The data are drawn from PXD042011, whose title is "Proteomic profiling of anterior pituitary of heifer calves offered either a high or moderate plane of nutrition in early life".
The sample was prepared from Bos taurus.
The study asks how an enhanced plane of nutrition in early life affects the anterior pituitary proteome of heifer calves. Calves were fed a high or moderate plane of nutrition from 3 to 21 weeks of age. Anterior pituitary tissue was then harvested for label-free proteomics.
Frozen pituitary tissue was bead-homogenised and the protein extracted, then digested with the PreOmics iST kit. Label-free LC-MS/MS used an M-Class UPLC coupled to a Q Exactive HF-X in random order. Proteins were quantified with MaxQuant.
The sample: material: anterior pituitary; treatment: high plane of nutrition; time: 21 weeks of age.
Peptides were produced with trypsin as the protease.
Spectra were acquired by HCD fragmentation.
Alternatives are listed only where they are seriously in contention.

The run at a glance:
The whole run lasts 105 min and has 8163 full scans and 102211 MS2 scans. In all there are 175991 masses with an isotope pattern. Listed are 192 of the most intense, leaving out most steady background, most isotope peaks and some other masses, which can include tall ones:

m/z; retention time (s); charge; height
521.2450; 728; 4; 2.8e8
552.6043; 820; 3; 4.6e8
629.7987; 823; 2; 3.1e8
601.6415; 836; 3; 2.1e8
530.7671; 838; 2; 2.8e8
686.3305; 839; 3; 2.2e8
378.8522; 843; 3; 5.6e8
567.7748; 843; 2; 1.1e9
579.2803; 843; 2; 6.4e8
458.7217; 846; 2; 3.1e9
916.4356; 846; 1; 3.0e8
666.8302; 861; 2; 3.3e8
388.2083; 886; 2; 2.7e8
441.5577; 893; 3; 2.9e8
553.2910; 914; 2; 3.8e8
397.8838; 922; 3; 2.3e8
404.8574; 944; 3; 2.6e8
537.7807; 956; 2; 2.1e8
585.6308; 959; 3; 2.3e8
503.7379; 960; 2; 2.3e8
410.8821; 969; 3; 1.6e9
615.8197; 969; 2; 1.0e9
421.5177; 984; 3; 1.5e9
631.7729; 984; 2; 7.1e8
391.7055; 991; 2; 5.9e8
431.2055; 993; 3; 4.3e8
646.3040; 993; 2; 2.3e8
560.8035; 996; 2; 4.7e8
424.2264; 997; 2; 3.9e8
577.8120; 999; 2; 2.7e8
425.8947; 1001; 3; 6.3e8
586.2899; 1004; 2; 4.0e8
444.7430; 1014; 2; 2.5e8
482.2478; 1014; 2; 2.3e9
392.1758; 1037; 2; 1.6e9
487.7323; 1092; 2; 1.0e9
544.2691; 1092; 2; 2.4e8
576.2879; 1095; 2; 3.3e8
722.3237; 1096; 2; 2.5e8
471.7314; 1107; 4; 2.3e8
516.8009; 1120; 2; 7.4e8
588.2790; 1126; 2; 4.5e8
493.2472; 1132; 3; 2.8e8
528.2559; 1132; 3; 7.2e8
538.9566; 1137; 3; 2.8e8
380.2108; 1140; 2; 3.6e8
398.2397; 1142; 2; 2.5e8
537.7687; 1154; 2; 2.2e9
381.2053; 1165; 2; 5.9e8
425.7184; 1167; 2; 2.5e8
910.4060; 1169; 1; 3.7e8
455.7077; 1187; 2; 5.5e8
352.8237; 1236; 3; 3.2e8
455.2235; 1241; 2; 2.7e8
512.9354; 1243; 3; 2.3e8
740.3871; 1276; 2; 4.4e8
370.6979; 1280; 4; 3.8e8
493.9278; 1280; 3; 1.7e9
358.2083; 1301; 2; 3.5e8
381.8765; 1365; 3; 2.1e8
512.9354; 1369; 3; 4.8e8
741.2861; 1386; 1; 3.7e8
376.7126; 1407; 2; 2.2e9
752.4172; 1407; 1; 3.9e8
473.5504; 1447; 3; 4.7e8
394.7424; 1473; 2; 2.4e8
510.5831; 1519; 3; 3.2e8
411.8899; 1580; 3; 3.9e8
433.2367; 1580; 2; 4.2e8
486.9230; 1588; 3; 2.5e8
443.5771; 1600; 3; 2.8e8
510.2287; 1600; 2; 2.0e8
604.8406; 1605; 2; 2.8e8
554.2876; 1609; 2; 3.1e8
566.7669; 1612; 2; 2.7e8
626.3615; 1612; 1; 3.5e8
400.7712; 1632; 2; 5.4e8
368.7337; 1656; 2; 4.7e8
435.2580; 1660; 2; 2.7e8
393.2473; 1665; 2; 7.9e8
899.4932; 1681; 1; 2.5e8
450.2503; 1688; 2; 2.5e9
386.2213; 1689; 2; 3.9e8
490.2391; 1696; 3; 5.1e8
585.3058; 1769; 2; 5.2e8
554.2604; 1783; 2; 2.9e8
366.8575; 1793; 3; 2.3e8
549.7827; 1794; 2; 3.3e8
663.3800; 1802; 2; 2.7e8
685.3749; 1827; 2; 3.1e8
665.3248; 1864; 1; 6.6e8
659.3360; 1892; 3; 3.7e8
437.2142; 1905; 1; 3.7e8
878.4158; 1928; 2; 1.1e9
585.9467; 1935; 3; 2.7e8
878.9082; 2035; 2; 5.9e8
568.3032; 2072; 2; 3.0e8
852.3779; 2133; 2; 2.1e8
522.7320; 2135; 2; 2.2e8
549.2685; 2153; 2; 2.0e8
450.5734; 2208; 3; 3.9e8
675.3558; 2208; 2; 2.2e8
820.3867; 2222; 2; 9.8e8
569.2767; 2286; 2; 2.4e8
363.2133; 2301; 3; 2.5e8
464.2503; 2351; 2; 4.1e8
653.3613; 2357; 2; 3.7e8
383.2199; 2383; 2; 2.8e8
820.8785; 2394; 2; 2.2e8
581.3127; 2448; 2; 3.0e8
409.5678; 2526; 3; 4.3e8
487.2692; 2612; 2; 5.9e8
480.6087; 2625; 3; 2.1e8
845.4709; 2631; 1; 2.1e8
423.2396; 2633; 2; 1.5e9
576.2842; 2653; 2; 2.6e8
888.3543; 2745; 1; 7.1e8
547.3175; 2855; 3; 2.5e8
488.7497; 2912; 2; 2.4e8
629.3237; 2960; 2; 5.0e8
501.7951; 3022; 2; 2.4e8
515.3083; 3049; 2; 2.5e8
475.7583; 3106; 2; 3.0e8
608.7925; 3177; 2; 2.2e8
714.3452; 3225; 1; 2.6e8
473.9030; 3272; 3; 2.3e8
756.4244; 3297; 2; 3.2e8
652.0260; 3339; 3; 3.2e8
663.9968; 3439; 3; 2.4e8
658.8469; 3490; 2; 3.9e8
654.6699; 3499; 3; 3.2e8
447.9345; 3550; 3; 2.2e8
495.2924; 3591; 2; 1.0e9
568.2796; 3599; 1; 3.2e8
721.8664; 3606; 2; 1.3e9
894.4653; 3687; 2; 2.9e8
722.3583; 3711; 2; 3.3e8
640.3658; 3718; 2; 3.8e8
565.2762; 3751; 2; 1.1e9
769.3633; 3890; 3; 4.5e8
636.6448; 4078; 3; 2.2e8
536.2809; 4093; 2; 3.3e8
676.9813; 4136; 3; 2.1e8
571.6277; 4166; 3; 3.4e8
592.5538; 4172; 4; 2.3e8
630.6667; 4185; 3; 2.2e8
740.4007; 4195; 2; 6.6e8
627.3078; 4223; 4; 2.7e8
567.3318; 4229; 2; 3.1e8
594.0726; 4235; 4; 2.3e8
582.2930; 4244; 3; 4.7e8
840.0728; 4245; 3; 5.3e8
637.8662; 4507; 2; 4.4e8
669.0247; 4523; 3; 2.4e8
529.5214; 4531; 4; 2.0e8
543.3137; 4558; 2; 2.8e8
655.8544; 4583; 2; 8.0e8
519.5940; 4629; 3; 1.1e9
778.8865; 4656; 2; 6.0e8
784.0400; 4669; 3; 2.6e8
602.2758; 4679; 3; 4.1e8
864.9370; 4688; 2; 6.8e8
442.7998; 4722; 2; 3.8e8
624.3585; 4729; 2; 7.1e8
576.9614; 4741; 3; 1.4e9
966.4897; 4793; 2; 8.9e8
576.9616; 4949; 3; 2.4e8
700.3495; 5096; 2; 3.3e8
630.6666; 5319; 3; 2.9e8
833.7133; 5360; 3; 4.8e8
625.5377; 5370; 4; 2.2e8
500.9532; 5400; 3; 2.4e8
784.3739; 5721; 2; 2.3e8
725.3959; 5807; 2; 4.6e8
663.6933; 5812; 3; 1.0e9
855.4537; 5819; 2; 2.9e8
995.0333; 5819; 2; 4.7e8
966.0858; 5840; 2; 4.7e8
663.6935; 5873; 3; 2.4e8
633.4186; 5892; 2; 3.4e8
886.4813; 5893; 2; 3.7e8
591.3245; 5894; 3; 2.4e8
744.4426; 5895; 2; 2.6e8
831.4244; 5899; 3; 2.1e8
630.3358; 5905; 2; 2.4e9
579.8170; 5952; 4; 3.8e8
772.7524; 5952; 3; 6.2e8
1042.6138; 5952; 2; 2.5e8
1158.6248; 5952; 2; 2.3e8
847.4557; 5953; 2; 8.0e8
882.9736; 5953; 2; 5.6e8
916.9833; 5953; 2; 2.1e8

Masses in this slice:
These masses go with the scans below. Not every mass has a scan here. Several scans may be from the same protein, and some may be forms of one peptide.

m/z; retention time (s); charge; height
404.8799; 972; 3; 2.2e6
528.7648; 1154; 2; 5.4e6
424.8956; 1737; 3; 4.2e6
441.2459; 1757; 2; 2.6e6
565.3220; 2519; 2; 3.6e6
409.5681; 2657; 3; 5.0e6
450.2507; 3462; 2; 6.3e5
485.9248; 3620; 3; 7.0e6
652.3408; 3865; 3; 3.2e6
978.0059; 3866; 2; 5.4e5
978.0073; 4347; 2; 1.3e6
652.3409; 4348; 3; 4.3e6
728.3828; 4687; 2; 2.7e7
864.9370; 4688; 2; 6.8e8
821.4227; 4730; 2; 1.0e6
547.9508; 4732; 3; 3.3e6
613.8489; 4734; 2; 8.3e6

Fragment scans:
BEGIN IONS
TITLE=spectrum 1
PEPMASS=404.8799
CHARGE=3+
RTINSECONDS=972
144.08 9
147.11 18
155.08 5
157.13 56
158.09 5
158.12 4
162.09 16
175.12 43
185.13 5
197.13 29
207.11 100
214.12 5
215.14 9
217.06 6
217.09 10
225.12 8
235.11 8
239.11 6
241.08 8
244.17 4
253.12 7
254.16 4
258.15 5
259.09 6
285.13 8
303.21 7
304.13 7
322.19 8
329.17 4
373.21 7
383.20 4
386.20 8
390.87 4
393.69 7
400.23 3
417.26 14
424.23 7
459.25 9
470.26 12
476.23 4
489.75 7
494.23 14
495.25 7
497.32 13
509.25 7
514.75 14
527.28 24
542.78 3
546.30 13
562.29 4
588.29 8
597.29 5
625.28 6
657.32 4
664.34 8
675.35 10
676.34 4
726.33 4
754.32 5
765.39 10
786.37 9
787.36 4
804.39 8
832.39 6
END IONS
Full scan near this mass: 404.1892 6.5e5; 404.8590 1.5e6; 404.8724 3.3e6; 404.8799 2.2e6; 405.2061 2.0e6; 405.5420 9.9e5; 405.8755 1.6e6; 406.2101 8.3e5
Peaks accounted for: -
Peptide: no confident match

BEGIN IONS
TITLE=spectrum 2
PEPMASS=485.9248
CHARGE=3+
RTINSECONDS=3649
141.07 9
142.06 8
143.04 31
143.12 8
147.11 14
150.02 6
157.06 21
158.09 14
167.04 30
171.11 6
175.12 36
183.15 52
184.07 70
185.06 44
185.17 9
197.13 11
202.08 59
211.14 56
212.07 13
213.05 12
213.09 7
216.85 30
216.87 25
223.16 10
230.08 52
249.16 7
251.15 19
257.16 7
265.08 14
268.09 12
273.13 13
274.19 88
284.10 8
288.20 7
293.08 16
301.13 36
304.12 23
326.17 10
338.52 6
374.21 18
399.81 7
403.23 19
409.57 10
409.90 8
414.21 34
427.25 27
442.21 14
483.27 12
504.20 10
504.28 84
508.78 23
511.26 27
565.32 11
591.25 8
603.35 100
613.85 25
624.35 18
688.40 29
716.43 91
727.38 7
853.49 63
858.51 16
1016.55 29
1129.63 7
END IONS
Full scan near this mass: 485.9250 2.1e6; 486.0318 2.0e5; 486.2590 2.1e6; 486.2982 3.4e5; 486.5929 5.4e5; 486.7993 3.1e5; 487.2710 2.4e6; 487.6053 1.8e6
Peaks accounted for: 175.12 [y1] | 274.19 [y2] | 403.23 [y3] | 504.28 [y4] | 603.35 [y5] | 716.43 [y6] | 853.49 [y7] | 427.25 [y7++] | 1016.55 [y8] | 508.78 [y8++] | 1129.63 [y9] | 565.32 [y9++] | 613.85 [y10++] | 409.57 [y10+++] | 230.08 [b2] | 158.09 [y1-NH3] | 257.16 [y2-NH3] | 212.07 [b2-H2O] | 213.05 [b2-NH3] | 202.08 [a2] | 183.15 [int PL-CO] | 211.14 [int PL] | 213.09 [int DP] | 223.16 [int HL-CO] | 251.15 [int HL] | 273.13 [int YH-CO] | 301.13 [int YH] | 326.17 [int DPL] | 374.21 [int PLY] | 414.21 [int LYH] | 511.26 [int PLYH] | 624.35 [int PLYHL]
Peptide: NDPLYHLVTEVR
Estimated confidence: confident, 99%
Source protein: Prolactin (PRL, P01239)

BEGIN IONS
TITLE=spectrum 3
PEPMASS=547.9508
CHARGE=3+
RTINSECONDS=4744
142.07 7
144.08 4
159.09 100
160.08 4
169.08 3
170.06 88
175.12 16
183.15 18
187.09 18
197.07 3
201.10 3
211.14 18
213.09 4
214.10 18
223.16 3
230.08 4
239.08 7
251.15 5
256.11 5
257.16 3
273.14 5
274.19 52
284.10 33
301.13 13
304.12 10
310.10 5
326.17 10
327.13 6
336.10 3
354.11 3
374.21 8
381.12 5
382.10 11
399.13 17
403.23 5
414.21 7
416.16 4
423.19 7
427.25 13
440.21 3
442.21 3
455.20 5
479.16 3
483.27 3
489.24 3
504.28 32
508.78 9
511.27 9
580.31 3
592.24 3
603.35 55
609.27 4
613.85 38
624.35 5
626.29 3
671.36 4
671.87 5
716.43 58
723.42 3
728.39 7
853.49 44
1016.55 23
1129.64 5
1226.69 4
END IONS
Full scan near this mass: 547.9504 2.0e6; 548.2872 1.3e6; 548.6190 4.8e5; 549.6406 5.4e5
Compared with scan 2, this peptide measures about 186.08 Da heavier. Recurring here: that scan's y5, y6, y7, y7++, y8, y8++, y9 and y10++. Shifted by that mass: that scan's b2 to 416.16 (b3 here).
Peaks accounted for: 175.12 [y1] | 274.19 [y2] | 403.23 [y3] | 504.28 [y4] | 603.35 [y5] | 716.43 [y6] | 853.49 [y7] | 427.25 [y7++] | 1016.55 [y8] | 508.78 [y8++] | 1129.64 [y9] | 1226.69 [y10] | 613.85 [y10++] | 671.36 [y11++] | 728.39 [y12++] | 301.13 [b2] | 416.16 [b3] | 626.29 [b5] | 257.16 [y2-NH3] | 284.10 [b2-NH3] | 399.13 [b3-NH3] | 609.27 [b5-NH3] | 455.20 [b7-NH3++] | 273.14 [a2] | 183.15 [int PL-CO] | 211.14 [int PL] | 213.09 [int DP] | 223.16 [int HL-CO] | 230.08 [int ND] | 251.15 [int HL] | 326.17 [int DPL] | 327.13 [int NDP] | 374.21 [int PLY] | 414.21 [int LYH] | 440.21 [int NDPL] | 489.24 [int DPLY] | 511.27 [int PLYH] | 624.35 [int PLYHL] | 723.42 [int PLYHLV] | 159.09 [W immonium] | 671.87 [y11++ M+1]
Peptide: WNDPLYHLVTEVR
Estimated confidence: confident, 99%
Source protein: Prolactin (PRL, P01239)

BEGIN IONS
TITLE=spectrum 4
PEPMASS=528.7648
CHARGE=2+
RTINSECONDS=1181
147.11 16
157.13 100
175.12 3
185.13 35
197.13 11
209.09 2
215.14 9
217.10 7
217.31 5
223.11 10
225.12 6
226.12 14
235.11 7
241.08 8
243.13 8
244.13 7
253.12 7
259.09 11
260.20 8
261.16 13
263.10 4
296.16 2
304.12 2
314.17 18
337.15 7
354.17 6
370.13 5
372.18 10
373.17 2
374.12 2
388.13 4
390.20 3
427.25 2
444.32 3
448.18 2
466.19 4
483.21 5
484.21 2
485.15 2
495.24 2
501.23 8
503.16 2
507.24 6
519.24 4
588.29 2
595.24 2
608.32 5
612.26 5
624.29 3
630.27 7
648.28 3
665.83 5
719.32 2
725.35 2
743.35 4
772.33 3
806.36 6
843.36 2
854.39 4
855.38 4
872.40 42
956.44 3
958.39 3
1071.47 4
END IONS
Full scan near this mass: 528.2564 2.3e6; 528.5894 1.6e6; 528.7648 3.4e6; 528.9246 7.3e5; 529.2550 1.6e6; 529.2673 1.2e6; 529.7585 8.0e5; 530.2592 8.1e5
Peaks accounted for: -
Peptide: no peptide assigned

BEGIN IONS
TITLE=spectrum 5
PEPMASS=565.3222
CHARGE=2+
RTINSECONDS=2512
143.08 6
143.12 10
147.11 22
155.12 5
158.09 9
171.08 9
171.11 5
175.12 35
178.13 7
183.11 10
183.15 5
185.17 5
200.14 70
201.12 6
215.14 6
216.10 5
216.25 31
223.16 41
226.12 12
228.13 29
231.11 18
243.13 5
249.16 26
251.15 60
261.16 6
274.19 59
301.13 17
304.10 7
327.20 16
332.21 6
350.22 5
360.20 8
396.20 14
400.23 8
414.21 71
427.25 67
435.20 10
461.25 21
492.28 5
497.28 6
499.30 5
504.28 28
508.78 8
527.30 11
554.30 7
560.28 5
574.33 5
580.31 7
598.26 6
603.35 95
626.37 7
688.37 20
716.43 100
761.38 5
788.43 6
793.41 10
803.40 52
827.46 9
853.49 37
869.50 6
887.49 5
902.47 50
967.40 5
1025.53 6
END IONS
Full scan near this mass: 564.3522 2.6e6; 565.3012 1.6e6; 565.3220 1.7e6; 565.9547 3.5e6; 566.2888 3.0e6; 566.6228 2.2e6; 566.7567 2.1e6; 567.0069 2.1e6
Compared with scan 2, this peptide measures about 326.12 Da lighter. Recurring here: that scan's y1, y2, y4, y5, y6, y7, y7++ and y8++.
Peaks accounted for: 175.12 [y1] | 274.19 [y2] | 504.28 [y4] | 603.35 [y5] | 716.43 [y6] | 853.49 [y7] | 427.25 [y7++] | 508.78 [y8++] | 414.21 [b3] | 527.30 [b4] | 626.37 [b5] | 158.09 [y1-NH3] | 396.20 [b3-H2O] | 249.16 [a2] | 499.30 [a4] | 183.11 [int VT-H2O] | 201.12 [int VT] | 223.16 [int HL-CO] | 251.15 [int HL] | 301.13 [int YH] | 350.22 [int HLV]
Peptide: LYHLVTEVR
Estimated confidence: confident, 99%
Source protein: Prolactin (PRL, P01239)

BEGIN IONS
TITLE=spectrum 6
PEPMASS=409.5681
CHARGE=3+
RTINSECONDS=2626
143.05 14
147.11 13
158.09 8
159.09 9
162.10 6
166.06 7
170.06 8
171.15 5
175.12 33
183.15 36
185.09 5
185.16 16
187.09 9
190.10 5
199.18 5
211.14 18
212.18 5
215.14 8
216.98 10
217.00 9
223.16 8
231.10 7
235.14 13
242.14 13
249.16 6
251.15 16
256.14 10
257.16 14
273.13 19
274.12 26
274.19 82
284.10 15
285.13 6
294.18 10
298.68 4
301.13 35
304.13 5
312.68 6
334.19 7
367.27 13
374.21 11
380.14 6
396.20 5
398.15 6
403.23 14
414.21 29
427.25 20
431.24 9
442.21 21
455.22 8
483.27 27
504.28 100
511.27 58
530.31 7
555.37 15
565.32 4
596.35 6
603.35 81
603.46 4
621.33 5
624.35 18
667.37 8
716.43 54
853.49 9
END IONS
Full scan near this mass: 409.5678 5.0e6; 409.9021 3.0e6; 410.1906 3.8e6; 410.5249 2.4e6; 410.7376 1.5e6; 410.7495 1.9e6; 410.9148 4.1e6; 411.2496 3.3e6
Relative to scan 5, this peptide measures about 97.05 Da heavier. Shared peaks include that scan's y1, y2, y4, y5, y6, y7 and y7++. Moved by the same mass: that scan's b3 to 511.27 (b4 here), b4 to 624.35 (b5 here).
Peaks accounted for: 175.12 [y1] | 274.19 [y2] | 403.23 [y3] | 504.28 [y4] | 603.35 [y5] | 716.43 [y6] | 853.49 [y7] | 427.25 [y7++] | 565.32 [y9++] | 211.14 [b2] | 374.21 [b3] | 511.27 [b4] | 256.14 [b4++] | 624.35 [b5] | 312.68 [b5++] | 158.09 [y1-NH3] | 257.16 [y2-NH3] | 183.15 [a2] | 483.27 [a4] | 596.35 [a5] | 223.16 [int HL-CO] | 231.10 [int TE] | 251.15 [int HL] | 273.13 [int YH-CO] | 301.13 [int YH] | 414.21 [int LYH]
Peptide: PLYHLVTEVR
Estimated confidence: confident, 99%
Source protein: Prolactin (PRL, P01239)

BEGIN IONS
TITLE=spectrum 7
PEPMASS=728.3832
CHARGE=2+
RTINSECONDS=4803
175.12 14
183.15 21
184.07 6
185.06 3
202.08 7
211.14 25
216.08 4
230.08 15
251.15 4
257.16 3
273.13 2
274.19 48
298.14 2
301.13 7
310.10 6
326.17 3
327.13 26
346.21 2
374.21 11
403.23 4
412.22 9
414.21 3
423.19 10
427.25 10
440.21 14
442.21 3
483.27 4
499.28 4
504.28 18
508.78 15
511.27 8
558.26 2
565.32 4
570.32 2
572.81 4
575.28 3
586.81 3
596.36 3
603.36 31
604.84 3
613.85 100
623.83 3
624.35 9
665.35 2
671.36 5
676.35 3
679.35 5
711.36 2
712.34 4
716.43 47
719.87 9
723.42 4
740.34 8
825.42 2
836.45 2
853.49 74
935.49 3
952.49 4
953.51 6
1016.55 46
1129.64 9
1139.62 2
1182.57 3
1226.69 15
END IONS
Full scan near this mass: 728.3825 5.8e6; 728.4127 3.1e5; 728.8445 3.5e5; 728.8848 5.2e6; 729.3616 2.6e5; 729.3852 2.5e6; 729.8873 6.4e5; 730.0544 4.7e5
The same neutral mass as scan 2, in a different charge state, but 19 min later. Recurring here: scan 2's y6, y7, y7++, y8, y8++, y9, y9++ and y10++.
Peaks accounted for: 175.12 [y1] | 274.19 [y2] | 403.23 [y3] | 504.28 [y4] | 716.43 [y6] | 853.49 [y7] | 427.25 [y7++] | 1016.55 [y8] | 508.78 [y8++] | 1129.64 [y9] | 565.32 [y9++] | 1226.69 [y10] | 613.85 [y10++] | 671.36 [y11++] | 230.08 [b2] | 327.13 [b3] | 440.21 [b4] | 740.34 [b6] | 952.49 [b8] | 1182.57 [b10] | 257.16 [y2-NH3] | 604.84 [y10-H2O++] | 310.10 [b3-NH3] | 423.19 [b4-NH3] | 202.08 [a2] | 412.22 [a4] | 712.34 [a6] | 719.87 [prec-NH3++] | 183.15 [int PL-CO] | 211.14 [int PL] | 251.15 [int HL] | 273.13 [int YH-CO] | 301.13 [int YH] | 326.17 [int DPL] | 374.21 [int PLY] | 414.21 [int LYH] | 511.27 [int PLYH] | 624.35 [int PLYHL] | 723.42 [int PLYHLV]
Peptide: NDPLYHLVTEVR
Estimated confidence: confident, 99%
Source protein: Prolactin (PRL, P01239)

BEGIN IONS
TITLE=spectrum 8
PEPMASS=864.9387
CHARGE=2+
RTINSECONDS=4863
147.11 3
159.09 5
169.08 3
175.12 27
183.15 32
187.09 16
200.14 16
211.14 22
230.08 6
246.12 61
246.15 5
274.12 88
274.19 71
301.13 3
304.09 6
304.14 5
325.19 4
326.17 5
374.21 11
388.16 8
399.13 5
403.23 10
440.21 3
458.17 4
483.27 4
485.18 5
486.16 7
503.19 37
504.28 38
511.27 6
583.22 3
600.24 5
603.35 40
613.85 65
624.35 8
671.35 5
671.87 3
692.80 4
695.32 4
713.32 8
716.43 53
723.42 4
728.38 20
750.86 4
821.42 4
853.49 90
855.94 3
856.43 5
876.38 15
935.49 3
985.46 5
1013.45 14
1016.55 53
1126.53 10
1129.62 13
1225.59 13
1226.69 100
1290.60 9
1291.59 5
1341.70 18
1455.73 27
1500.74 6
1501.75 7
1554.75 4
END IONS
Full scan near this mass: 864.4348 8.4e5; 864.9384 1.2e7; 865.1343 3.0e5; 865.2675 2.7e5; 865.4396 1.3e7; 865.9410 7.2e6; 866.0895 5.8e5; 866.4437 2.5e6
Against scan 3, the neutral mass is about 87.03 Da heavier. The peaks in common include scan 3's y6, y7, y8, y9, y10, y10++, y11++ and y12++. Shifted by that mass: that scan's b2 to 388.16 (b3 here), b3 to 503.19 (b4 here), b5 to 713.32 (b6 here).
Peaks accounted for: 175.12 [y1] | 274.19 [y2] | 403.23 [y3] | 504.28 [y4] | 603.35 [y5] | 716.43 [y6] | 853.49 [y7] | 1016.55 [y8] | 1129.62 [y9] | 1226.69 [y10] | 613.85 [y10++] | 1341.70 [y11] | 671.35 [y11++] | 728.38 [y12++] | 821.42 [y13++] | 274.12 [b2] | 388.16 [b3] | 503.19 [b4] | 600.24 [b5] | 713.32 [b6] | 876.38 [b7] | 1013.45 [b8] | 1126.53 [b9] | 1225.59 [b10] | 1554.75 [b13] | 485.18 [b4-H2O] | 486.16 [b4-NH3] | 583.22 [b5-NH3] | 695.32 [b6-H2O] | 246.12 [a2] | 985.46 [a8] | 855.94 [prec-H2O++] | 856.43 [prec-NH3++] | 183.15 [int PL-CO] | 211.14 [int PL] | 230.08 [int ND] | 301.13 [int WN] | 326.17 [int DPL] | 374.21 [int PLY] | 440.21 [int NDPL] | 511.27 [int PLYH] | 624.35 [int PLYHL] | 159.09 [W immonium]
Peptide: SWNDPLYHLVTEVR
Estimated confidence: confident, 99%
Source protein: Prolactin (PRL, P01239)

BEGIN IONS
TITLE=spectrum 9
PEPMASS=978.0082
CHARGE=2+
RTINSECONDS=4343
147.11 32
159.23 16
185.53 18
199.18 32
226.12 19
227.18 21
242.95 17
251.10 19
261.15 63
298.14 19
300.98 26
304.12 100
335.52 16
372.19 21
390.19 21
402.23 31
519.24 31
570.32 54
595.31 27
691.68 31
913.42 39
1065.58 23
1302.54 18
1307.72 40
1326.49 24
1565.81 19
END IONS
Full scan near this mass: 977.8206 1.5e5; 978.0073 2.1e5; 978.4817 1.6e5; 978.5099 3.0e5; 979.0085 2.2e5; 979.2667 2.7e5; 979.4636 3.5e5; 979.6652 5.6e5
Peaks accounted for: 147.11 [y1] | 261.15 [y2] | 390.19 [y3] | 519.24 [y4] | 226.12 [b3] | 1307.72 [b13] | 1565.81 [b15] | 372.19 [y3-H2O]
Peptide: GAPDAILSRAIEIEEENK
Estimated confidence: fairly confident, 90%
Source protein: Prolactin (PRL, P01239)

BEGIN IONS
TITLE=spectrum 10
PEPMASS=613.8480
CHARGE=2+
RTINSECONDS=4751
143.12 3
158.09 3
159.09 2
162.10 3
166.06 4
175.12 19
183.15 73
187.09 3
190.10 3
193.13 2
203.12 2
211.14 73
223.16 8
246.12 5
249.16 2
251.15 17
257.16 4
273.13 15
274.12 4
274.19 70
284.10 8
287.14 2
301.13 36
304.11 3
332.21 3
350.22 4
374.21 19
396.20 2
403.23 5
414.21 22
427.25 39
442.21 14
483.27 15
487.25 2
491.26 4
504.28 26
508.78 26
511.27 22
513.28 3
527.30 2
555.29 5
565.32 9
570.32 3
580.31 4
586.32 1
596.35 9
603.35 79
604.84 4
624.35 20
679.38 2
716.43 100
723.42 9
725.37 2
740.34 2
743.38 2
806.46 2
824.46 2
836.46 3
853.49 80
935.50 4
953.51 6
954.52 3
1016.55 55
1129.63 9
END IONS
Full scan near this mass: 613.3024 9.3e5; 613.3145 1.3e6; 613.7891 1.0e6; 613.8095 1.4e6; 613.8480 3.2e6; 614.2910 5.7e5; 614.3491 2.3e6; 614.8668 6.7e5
The same neutral mass as scan 6, at another charge, but 35 min later. Recurring here: that scan's y2, y3, y4, y5, y6, y7, y7++ and y9++.
Peaks accounted for: 175.12 [y1] | 274.19 [y2] | 403.23 [y3] | 504.28 [y4] | 603.35 [y5] | 716.43 [y6] | 853.49 [y7] | 427.25 [y7++] | 1016.55 [y8] | 508.78 [y8++] | 1129.63 [y9] | 565.32 [y9++] | 211.14 [b2] | 374.21 [b3] | 511.27 [b4] | 624.35 [b5] | 723.42 [b6] | 824.46 [b7] | 953.51 [b8] | 158.09 [y1-NH3] | 257.16 [y2-NH3] | 487.25 [y4-NH3] | 586.32 [y5-NH3] | 836.46 [y7-NH3] | 193.13 [b2-H2O] | 806.46 [b7-H2O] | 935.50 [b8-H2O] | 183.15 [a2] | 483.27 [a4] | 596.35 [a5] | 604.84 [prec-H2O++] | 223.16 [int HL-CO] | 251.15 [int HL] | 273.13 [int YH-CO] | 301.13 [int YH] | 350.22 [int HLV] | 414.21 [int LYH] | 513.28 [int YHLV] | 527.30 [int LYHL]
Peptide: PLYHLVTEVR
Estimated confidence: confident, 99%
Source protein: Prolactin (PRL, P01239)

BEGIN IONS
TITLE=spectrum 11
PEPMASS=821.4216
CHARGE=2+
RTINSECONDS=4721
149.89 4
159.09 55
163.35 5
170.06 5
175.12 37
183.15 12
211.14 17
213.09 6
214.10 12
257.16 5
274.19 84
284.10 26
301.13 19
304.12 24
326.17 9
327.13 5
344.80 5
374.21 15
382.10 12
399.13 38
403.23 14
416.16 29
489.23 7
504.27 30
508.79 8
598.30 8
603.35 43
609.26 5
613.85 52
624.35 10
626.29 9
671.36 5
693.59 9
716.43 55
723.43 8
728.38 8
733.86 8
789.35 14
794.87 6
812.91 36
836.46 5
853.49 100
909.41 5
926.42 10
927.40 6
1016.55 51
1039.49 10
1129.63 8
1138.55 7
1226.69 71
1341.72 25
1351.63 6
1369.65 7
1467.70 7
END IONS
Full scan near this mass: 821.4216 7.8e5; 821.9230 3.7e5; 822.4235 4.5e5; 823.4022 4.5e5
The same neutral mass as scan 3, in a different charge state and at about the same time. The peaks in common include that scan's y7, y8, y8++, y9, y10, y10++, y11++ and y12++.
Peaks accounted for: 175.12 [y1] | 274.19 [y2] | 403.23 [y3] | 504.27 [y4] | 603.35 [y5] | 716.43 [y6] | 853.49 [y7] | 1016.55 [y8] | 508.79 [y8++] | 1129.63 [y9] | 1226.69 [y10] | 613.85 [y10++] | 1341.72 [y11] | 671.36 [y11++] | 728.38 [y12++] | 301.13 [b2] | 416.16 [b3] | 626.29 [b5] | 789.35 [b6] | 926.42 [b7] | 1039.49 [b8] | 1138.55 [b9] | 257.16 [y2-NH3] | 836.46 [y7-NH3] | 284.10 [b2-NH3] | 399.13 [b3-NH3] | 609.26 [b5-NH3] | 1351.63 [b11-NH3] | 598.30 [a5] | 812.91 [prec-NH3++] | 183.15 [int PL-CO] | 211.14 [int PL] | 213.09 [int DP] | 326.17 [int DPL] | 327.13 [int NDP] | 374.21 [int PLY] | 489.23 [int DPLY] | 624.35 [int PLYHL] | 159.09 [W immonium]
Peptide: WNDPLYHLVTEVR
Estimated confidence: confident, 99%
Source protein: Prolactin (PRL, P01239)

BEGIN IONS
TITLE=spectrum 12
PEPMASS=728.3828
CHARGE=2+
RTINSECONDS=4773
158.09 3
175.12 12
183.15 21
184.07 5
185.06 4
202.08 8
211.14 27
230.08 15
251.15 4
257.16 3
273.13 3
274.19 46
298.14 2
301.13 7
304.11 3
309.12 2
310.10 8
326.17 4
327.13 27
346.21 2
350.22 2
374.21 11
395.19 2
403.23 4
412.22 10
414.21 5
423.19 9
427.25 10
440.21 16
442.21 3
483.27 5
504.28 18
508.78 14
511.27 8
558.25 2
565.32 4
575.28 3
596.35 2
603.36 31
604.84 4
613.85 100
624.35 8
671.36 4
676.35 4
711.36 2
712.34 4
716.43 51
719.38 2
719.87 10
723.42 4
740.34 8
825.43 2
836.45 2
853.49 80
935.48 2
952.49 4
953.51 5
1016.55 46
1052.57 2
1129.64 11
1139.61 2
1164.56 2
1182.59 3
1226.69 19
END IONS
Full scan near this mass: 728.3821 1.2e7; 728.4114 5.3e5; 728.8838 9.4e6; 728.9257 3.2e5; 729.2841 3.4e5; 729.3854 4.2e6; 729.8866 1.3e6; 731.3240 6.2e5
The same precursor as scan 7. Recurring here: scan 7's y7++, y8, y8++, y9, y9++, y10, y10++ and y11++.
Peaks accounted for: 175.12 [y1] | 274.19 [y2] | 403.23 [y3] | 504.28 [y4] | 716.43 [y6] | 853.49 [y7] | 427.25 [y7++] | 1016.55 [y8] | 508.78 [y8++] | 1129.64 [y9] | 565.32 [y9++] | 1226.69 [y10] | 613.85 [y10++] | 671.36 [y11++] | 230.08 [b2] | 327.13 [b3] | 440.21 [b4] | 740.34 [b6] | 952.49 [b8] | 1182.59 [b10] | 158.09 [y1-NH3] | 257.16 [y2-NH3] | 604.84 [y10-H2O++] | 309.12 [b3-H2O] | 310.10 [b3-NH3] | 423.19 [b4-NH3] | 1164.56 [b10-H2O] | 202.08 [a2] | 412.22 [a4] | 712.34 [a6] | 719.38 [prec-H2O++] | 719.87 [prec-NH3++] | 183.15 [int PL-CO] | 211.14 [int PL] | 251.15 [int HL] | 273.13 [int YH-CO] | 301.13 [int YH] | 326.17 [int DPL] | 350.22 [int HLV] | 374.21 [int PLY] | 414.21 [int LYH] | 511.27 [int PLYH] | 624.35 [int PLYHL] | 723.42 [int PLYHLV]
Peptide: NDPLYHLVTEVR
Estimated confidence: confident, 99%
Source protein: Prolactin (PRL, P01239)

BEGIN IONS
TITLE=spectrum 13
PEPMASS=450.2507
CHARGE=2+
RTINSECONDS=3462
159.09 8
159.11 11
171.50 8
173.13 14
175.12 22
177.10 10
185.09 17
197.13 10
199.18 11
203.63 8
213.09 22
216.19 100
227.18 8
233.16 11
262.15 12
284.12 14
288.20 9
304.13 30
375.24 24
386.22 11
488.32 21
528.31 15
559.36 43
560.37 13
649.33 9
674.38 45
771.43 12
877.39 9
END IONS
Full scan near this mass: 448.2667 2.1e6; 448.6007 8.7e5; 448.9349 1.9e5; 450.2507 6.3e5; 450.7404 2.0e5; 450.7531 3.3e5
Peaks accounted for: 175.12 [y1] | 262.15 [y2] | 375.24 [y3] | 488.32 [y4] | 559.36 [y5] | 674.38 [y6] | 771.43 [y7] | 386.22 [y7++] | 284.12 [int APD]
Peptide: GAPDAILSR
Estimated confidence: confident, 99%
Source protein: Prolactin (PRL, P01239)

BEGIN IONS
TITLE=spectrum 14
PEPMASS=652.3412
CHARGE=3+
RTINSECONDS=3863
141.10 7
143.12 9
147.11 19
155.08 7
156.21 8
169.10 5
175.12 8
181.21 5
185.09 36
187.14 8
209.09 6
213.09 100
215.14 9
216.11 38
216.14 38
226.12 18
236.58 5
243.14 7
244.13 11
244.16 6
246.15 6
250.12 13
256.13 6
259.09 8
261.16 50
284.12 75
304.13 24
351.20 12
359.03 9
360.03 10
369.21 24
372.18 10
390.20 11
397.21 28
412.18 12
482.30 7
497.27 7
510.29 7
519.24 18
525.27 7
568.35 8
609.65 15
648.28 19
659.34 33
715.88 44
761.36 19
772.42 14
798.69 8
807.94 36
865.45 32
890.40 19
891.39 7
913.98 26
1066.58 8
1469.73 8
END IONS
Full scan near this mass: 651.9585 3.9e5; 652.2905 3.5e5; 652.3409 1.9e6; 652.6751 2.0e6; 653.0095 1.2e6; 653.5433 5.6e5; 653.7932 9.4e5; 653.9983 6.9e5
The same neutral mass as scan 9, at another charge, but 8 min earlier. Shared peaks include scan 9's b3, y1, y2, y3 and y4.
Peaks accounted for: 147.11 [y1] | 261.16 [y2] | 390.20 [y3] | 519.24 [y4] | 648.28 [y5] | 761.36 [y6] | 890.40 [y7] | 659.34 [y11++] | 715.88 [y12++] | 772.42 [y13++] | 807.94 [y14++] | 865.45 [y15++] | 913.98 [y16++] | 609.65 [y16+++] | 226.12 [b3] | 412.18 [b5] | 525.27 [b6] | 244.13 [y2-NH3] | 372.18 [y3-H2O] | 497.27 [a6] | 141.10 [int AP-CO] | 169.10 [int AP] | 185.09 [int PD-CO] | 213.09 [int PD] | 259.09 [int EE] | 284.12 [int APD] | 397.21 [int PDAI] | 510.29 [int PDAIL]
Peptide: GAPDAILSRAIEIEEENK
Estimated confidence: confident, 99%
Source protein: Prolactin (PRL, P01239)

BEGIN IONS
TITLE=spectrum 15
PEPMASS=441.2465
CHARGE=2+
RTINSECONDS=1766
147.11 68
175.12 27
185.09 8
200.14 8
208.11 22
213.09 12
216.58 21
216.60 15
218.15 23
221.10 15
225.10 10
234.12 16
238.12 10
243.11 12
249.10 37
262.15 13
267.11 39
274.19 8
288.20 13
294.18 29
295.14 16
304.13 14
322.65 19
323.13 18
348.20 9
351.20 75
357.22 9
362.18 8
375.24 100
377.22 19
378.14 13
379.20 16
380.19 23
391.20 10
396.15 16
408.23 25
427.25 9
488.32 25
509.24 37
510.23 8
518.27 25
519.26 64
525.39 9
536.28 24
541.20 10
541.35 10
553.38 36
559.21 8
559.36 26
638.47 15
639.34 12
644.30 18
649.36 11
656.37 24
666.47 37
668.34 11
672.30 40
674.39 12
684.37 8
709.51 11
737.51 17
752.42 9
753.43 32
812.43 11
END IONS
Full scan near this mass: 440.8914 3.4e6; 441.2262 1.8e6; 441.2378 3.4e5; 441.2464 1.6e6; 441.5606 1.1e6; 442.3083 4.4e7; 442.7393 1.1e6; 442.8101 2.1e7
Against scan 13, the neutral mass is about 18.01 Da lighter. The peaks in common include that scan's y1, y2, y3, y4 and y5. Shifted by that mass, divided by the ion's charge: scan 13's y6 to 656.37, y7 to 753.43, y7++ to 377.22.
Peaks accounted for: 175.12 [y1] | 262.15 [y2] | 375.24 [y3] | 488.32 [y4] | 559.36 [y5] | 656.37 [y6] | 753.43 [y7] | 377.22 [y7++] | 323.13 [b4] | 357.22 [y3-H2O] | 541.35 [y5-H2O] | 639.34 [y6-NH3] | 208.11 [b3-H2O] | 295.14 [a4] | 379.20 [int PD(-18.01)AI]
Peptide: GAPD(-18.01)AILSR
Estimated confidence: fairly confident, 85%
Source protein: Prolactin (PRL, P01239)

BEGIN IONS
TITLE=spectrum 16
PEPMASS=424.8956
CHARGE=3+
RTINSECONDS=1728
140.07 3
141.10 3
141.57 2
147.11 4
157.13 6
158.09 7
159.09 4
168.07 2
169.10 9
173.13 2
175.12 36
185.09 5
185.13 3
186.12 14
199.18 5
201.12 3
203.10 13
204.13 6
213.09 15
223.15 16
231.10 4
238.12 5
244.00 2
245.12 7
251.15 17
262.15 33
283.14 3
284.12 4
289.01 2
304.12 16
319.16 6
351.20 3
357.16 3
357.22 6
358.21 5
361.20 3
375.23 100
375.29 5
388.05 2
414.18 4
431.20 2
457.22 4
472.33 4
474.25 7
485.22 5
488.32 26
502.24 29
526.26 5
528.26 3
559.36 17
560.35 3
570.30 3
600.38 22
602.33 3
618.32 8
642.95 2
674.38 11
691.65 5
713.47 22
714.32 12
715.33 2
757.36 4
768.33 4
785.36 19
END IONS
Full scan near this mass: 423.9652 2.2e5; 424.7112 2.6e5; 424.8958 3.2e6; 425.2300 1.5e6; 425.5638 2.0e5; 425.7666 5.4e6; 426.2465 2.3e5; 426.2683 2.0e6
Compared with scan 13, the neutral mass is about 373.18 Da heavier. The peaks in common include scan 13's y1, y2, y3, y4, y5 and y6.
Peaks accounted for: 175.12 [y1] | 262.15 [y2] | 375.23 [y3] | 488.32 [y4] | 559.36 [y5] | 674.38 [y6] | 431.20 [b4] | 502.24 [b5] | 714.32 [b7] | 785.36 [b8] | 158.09 [y1-NH3] | 245.12 [y2-NH3] | 357.22 [y3-H2O] | 358.21 [y3-NH3] | 357.16 [b3-NH3] | 414.18 [b4-NH3] | 485.22 [b5-NH3] | 768.33 [b8-NH3] | 474.25 [a5] | 757.36 [a8] | 141.10 [int AP-CO] | 157.13 [int AI-CO] | 169.10 [int AP] | 173.13 [int LS-CO] | 185.09 [int PD-CO] | 185.13 [int AI] | 186.12 [int KG] | 201.12 [int LS] | 213.09 [int PD] | 284.12 [int APD]
Peptide: (+57.02)-GMKGAPDAILSR
Estimated confidence: leaning, 70%
Source protein: Prolactin (PRL, P01239), if the peptide is right

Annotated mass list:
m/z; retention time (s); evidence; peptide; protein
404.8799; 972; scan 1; unknown; -
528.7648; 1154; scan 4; unknown; -
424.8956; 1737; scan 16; (+57.02)-GMKGAPDAILSR (uncertain); PRL, if the peptide is right
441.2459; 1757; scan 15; GAPD(-18.01)AILSR; PRL
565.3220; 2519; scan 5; LYHLVTEVR; PRL
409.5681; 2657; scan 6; PLYHLVTEVR; PRL
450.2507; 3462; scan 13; GAPDAILSR; PRL
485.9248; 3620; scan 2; NDPLYHLVTEVR; PRL
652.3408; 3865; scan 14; GAPDAILSRAIEIEEENK; PRL
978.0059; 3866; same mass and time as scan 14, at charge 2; GAPDAILSRAIEIEEENK; PRL
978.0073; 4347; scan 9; GAPDAILSRAIEIEEENK; PRL
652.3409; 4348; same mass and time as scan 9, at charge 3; GAPDAILSRAIEIEEENK; PRL
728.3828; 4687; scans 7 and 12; NDPLYHLVTEVR; PRL
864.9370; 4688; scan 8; SWNDPLYHLVTEVR; PRL
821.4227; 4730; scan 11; WNDPLYHLVTEVR; PRL
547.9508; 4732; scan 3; WNDPLYHLVTEVR; PRL
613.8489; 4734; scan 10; PLYHLVTEVR; PRL

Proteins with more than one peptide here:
- Scans 2, 3, 5, 6, 7, 8, 9, 10, 11, 12, 13, 14 and 15: 7 peptides of Prolactin (PRL, P01239). These scans cover residues 120-133 and 137-154 of its 229 residues. Scan 16 may belong here too.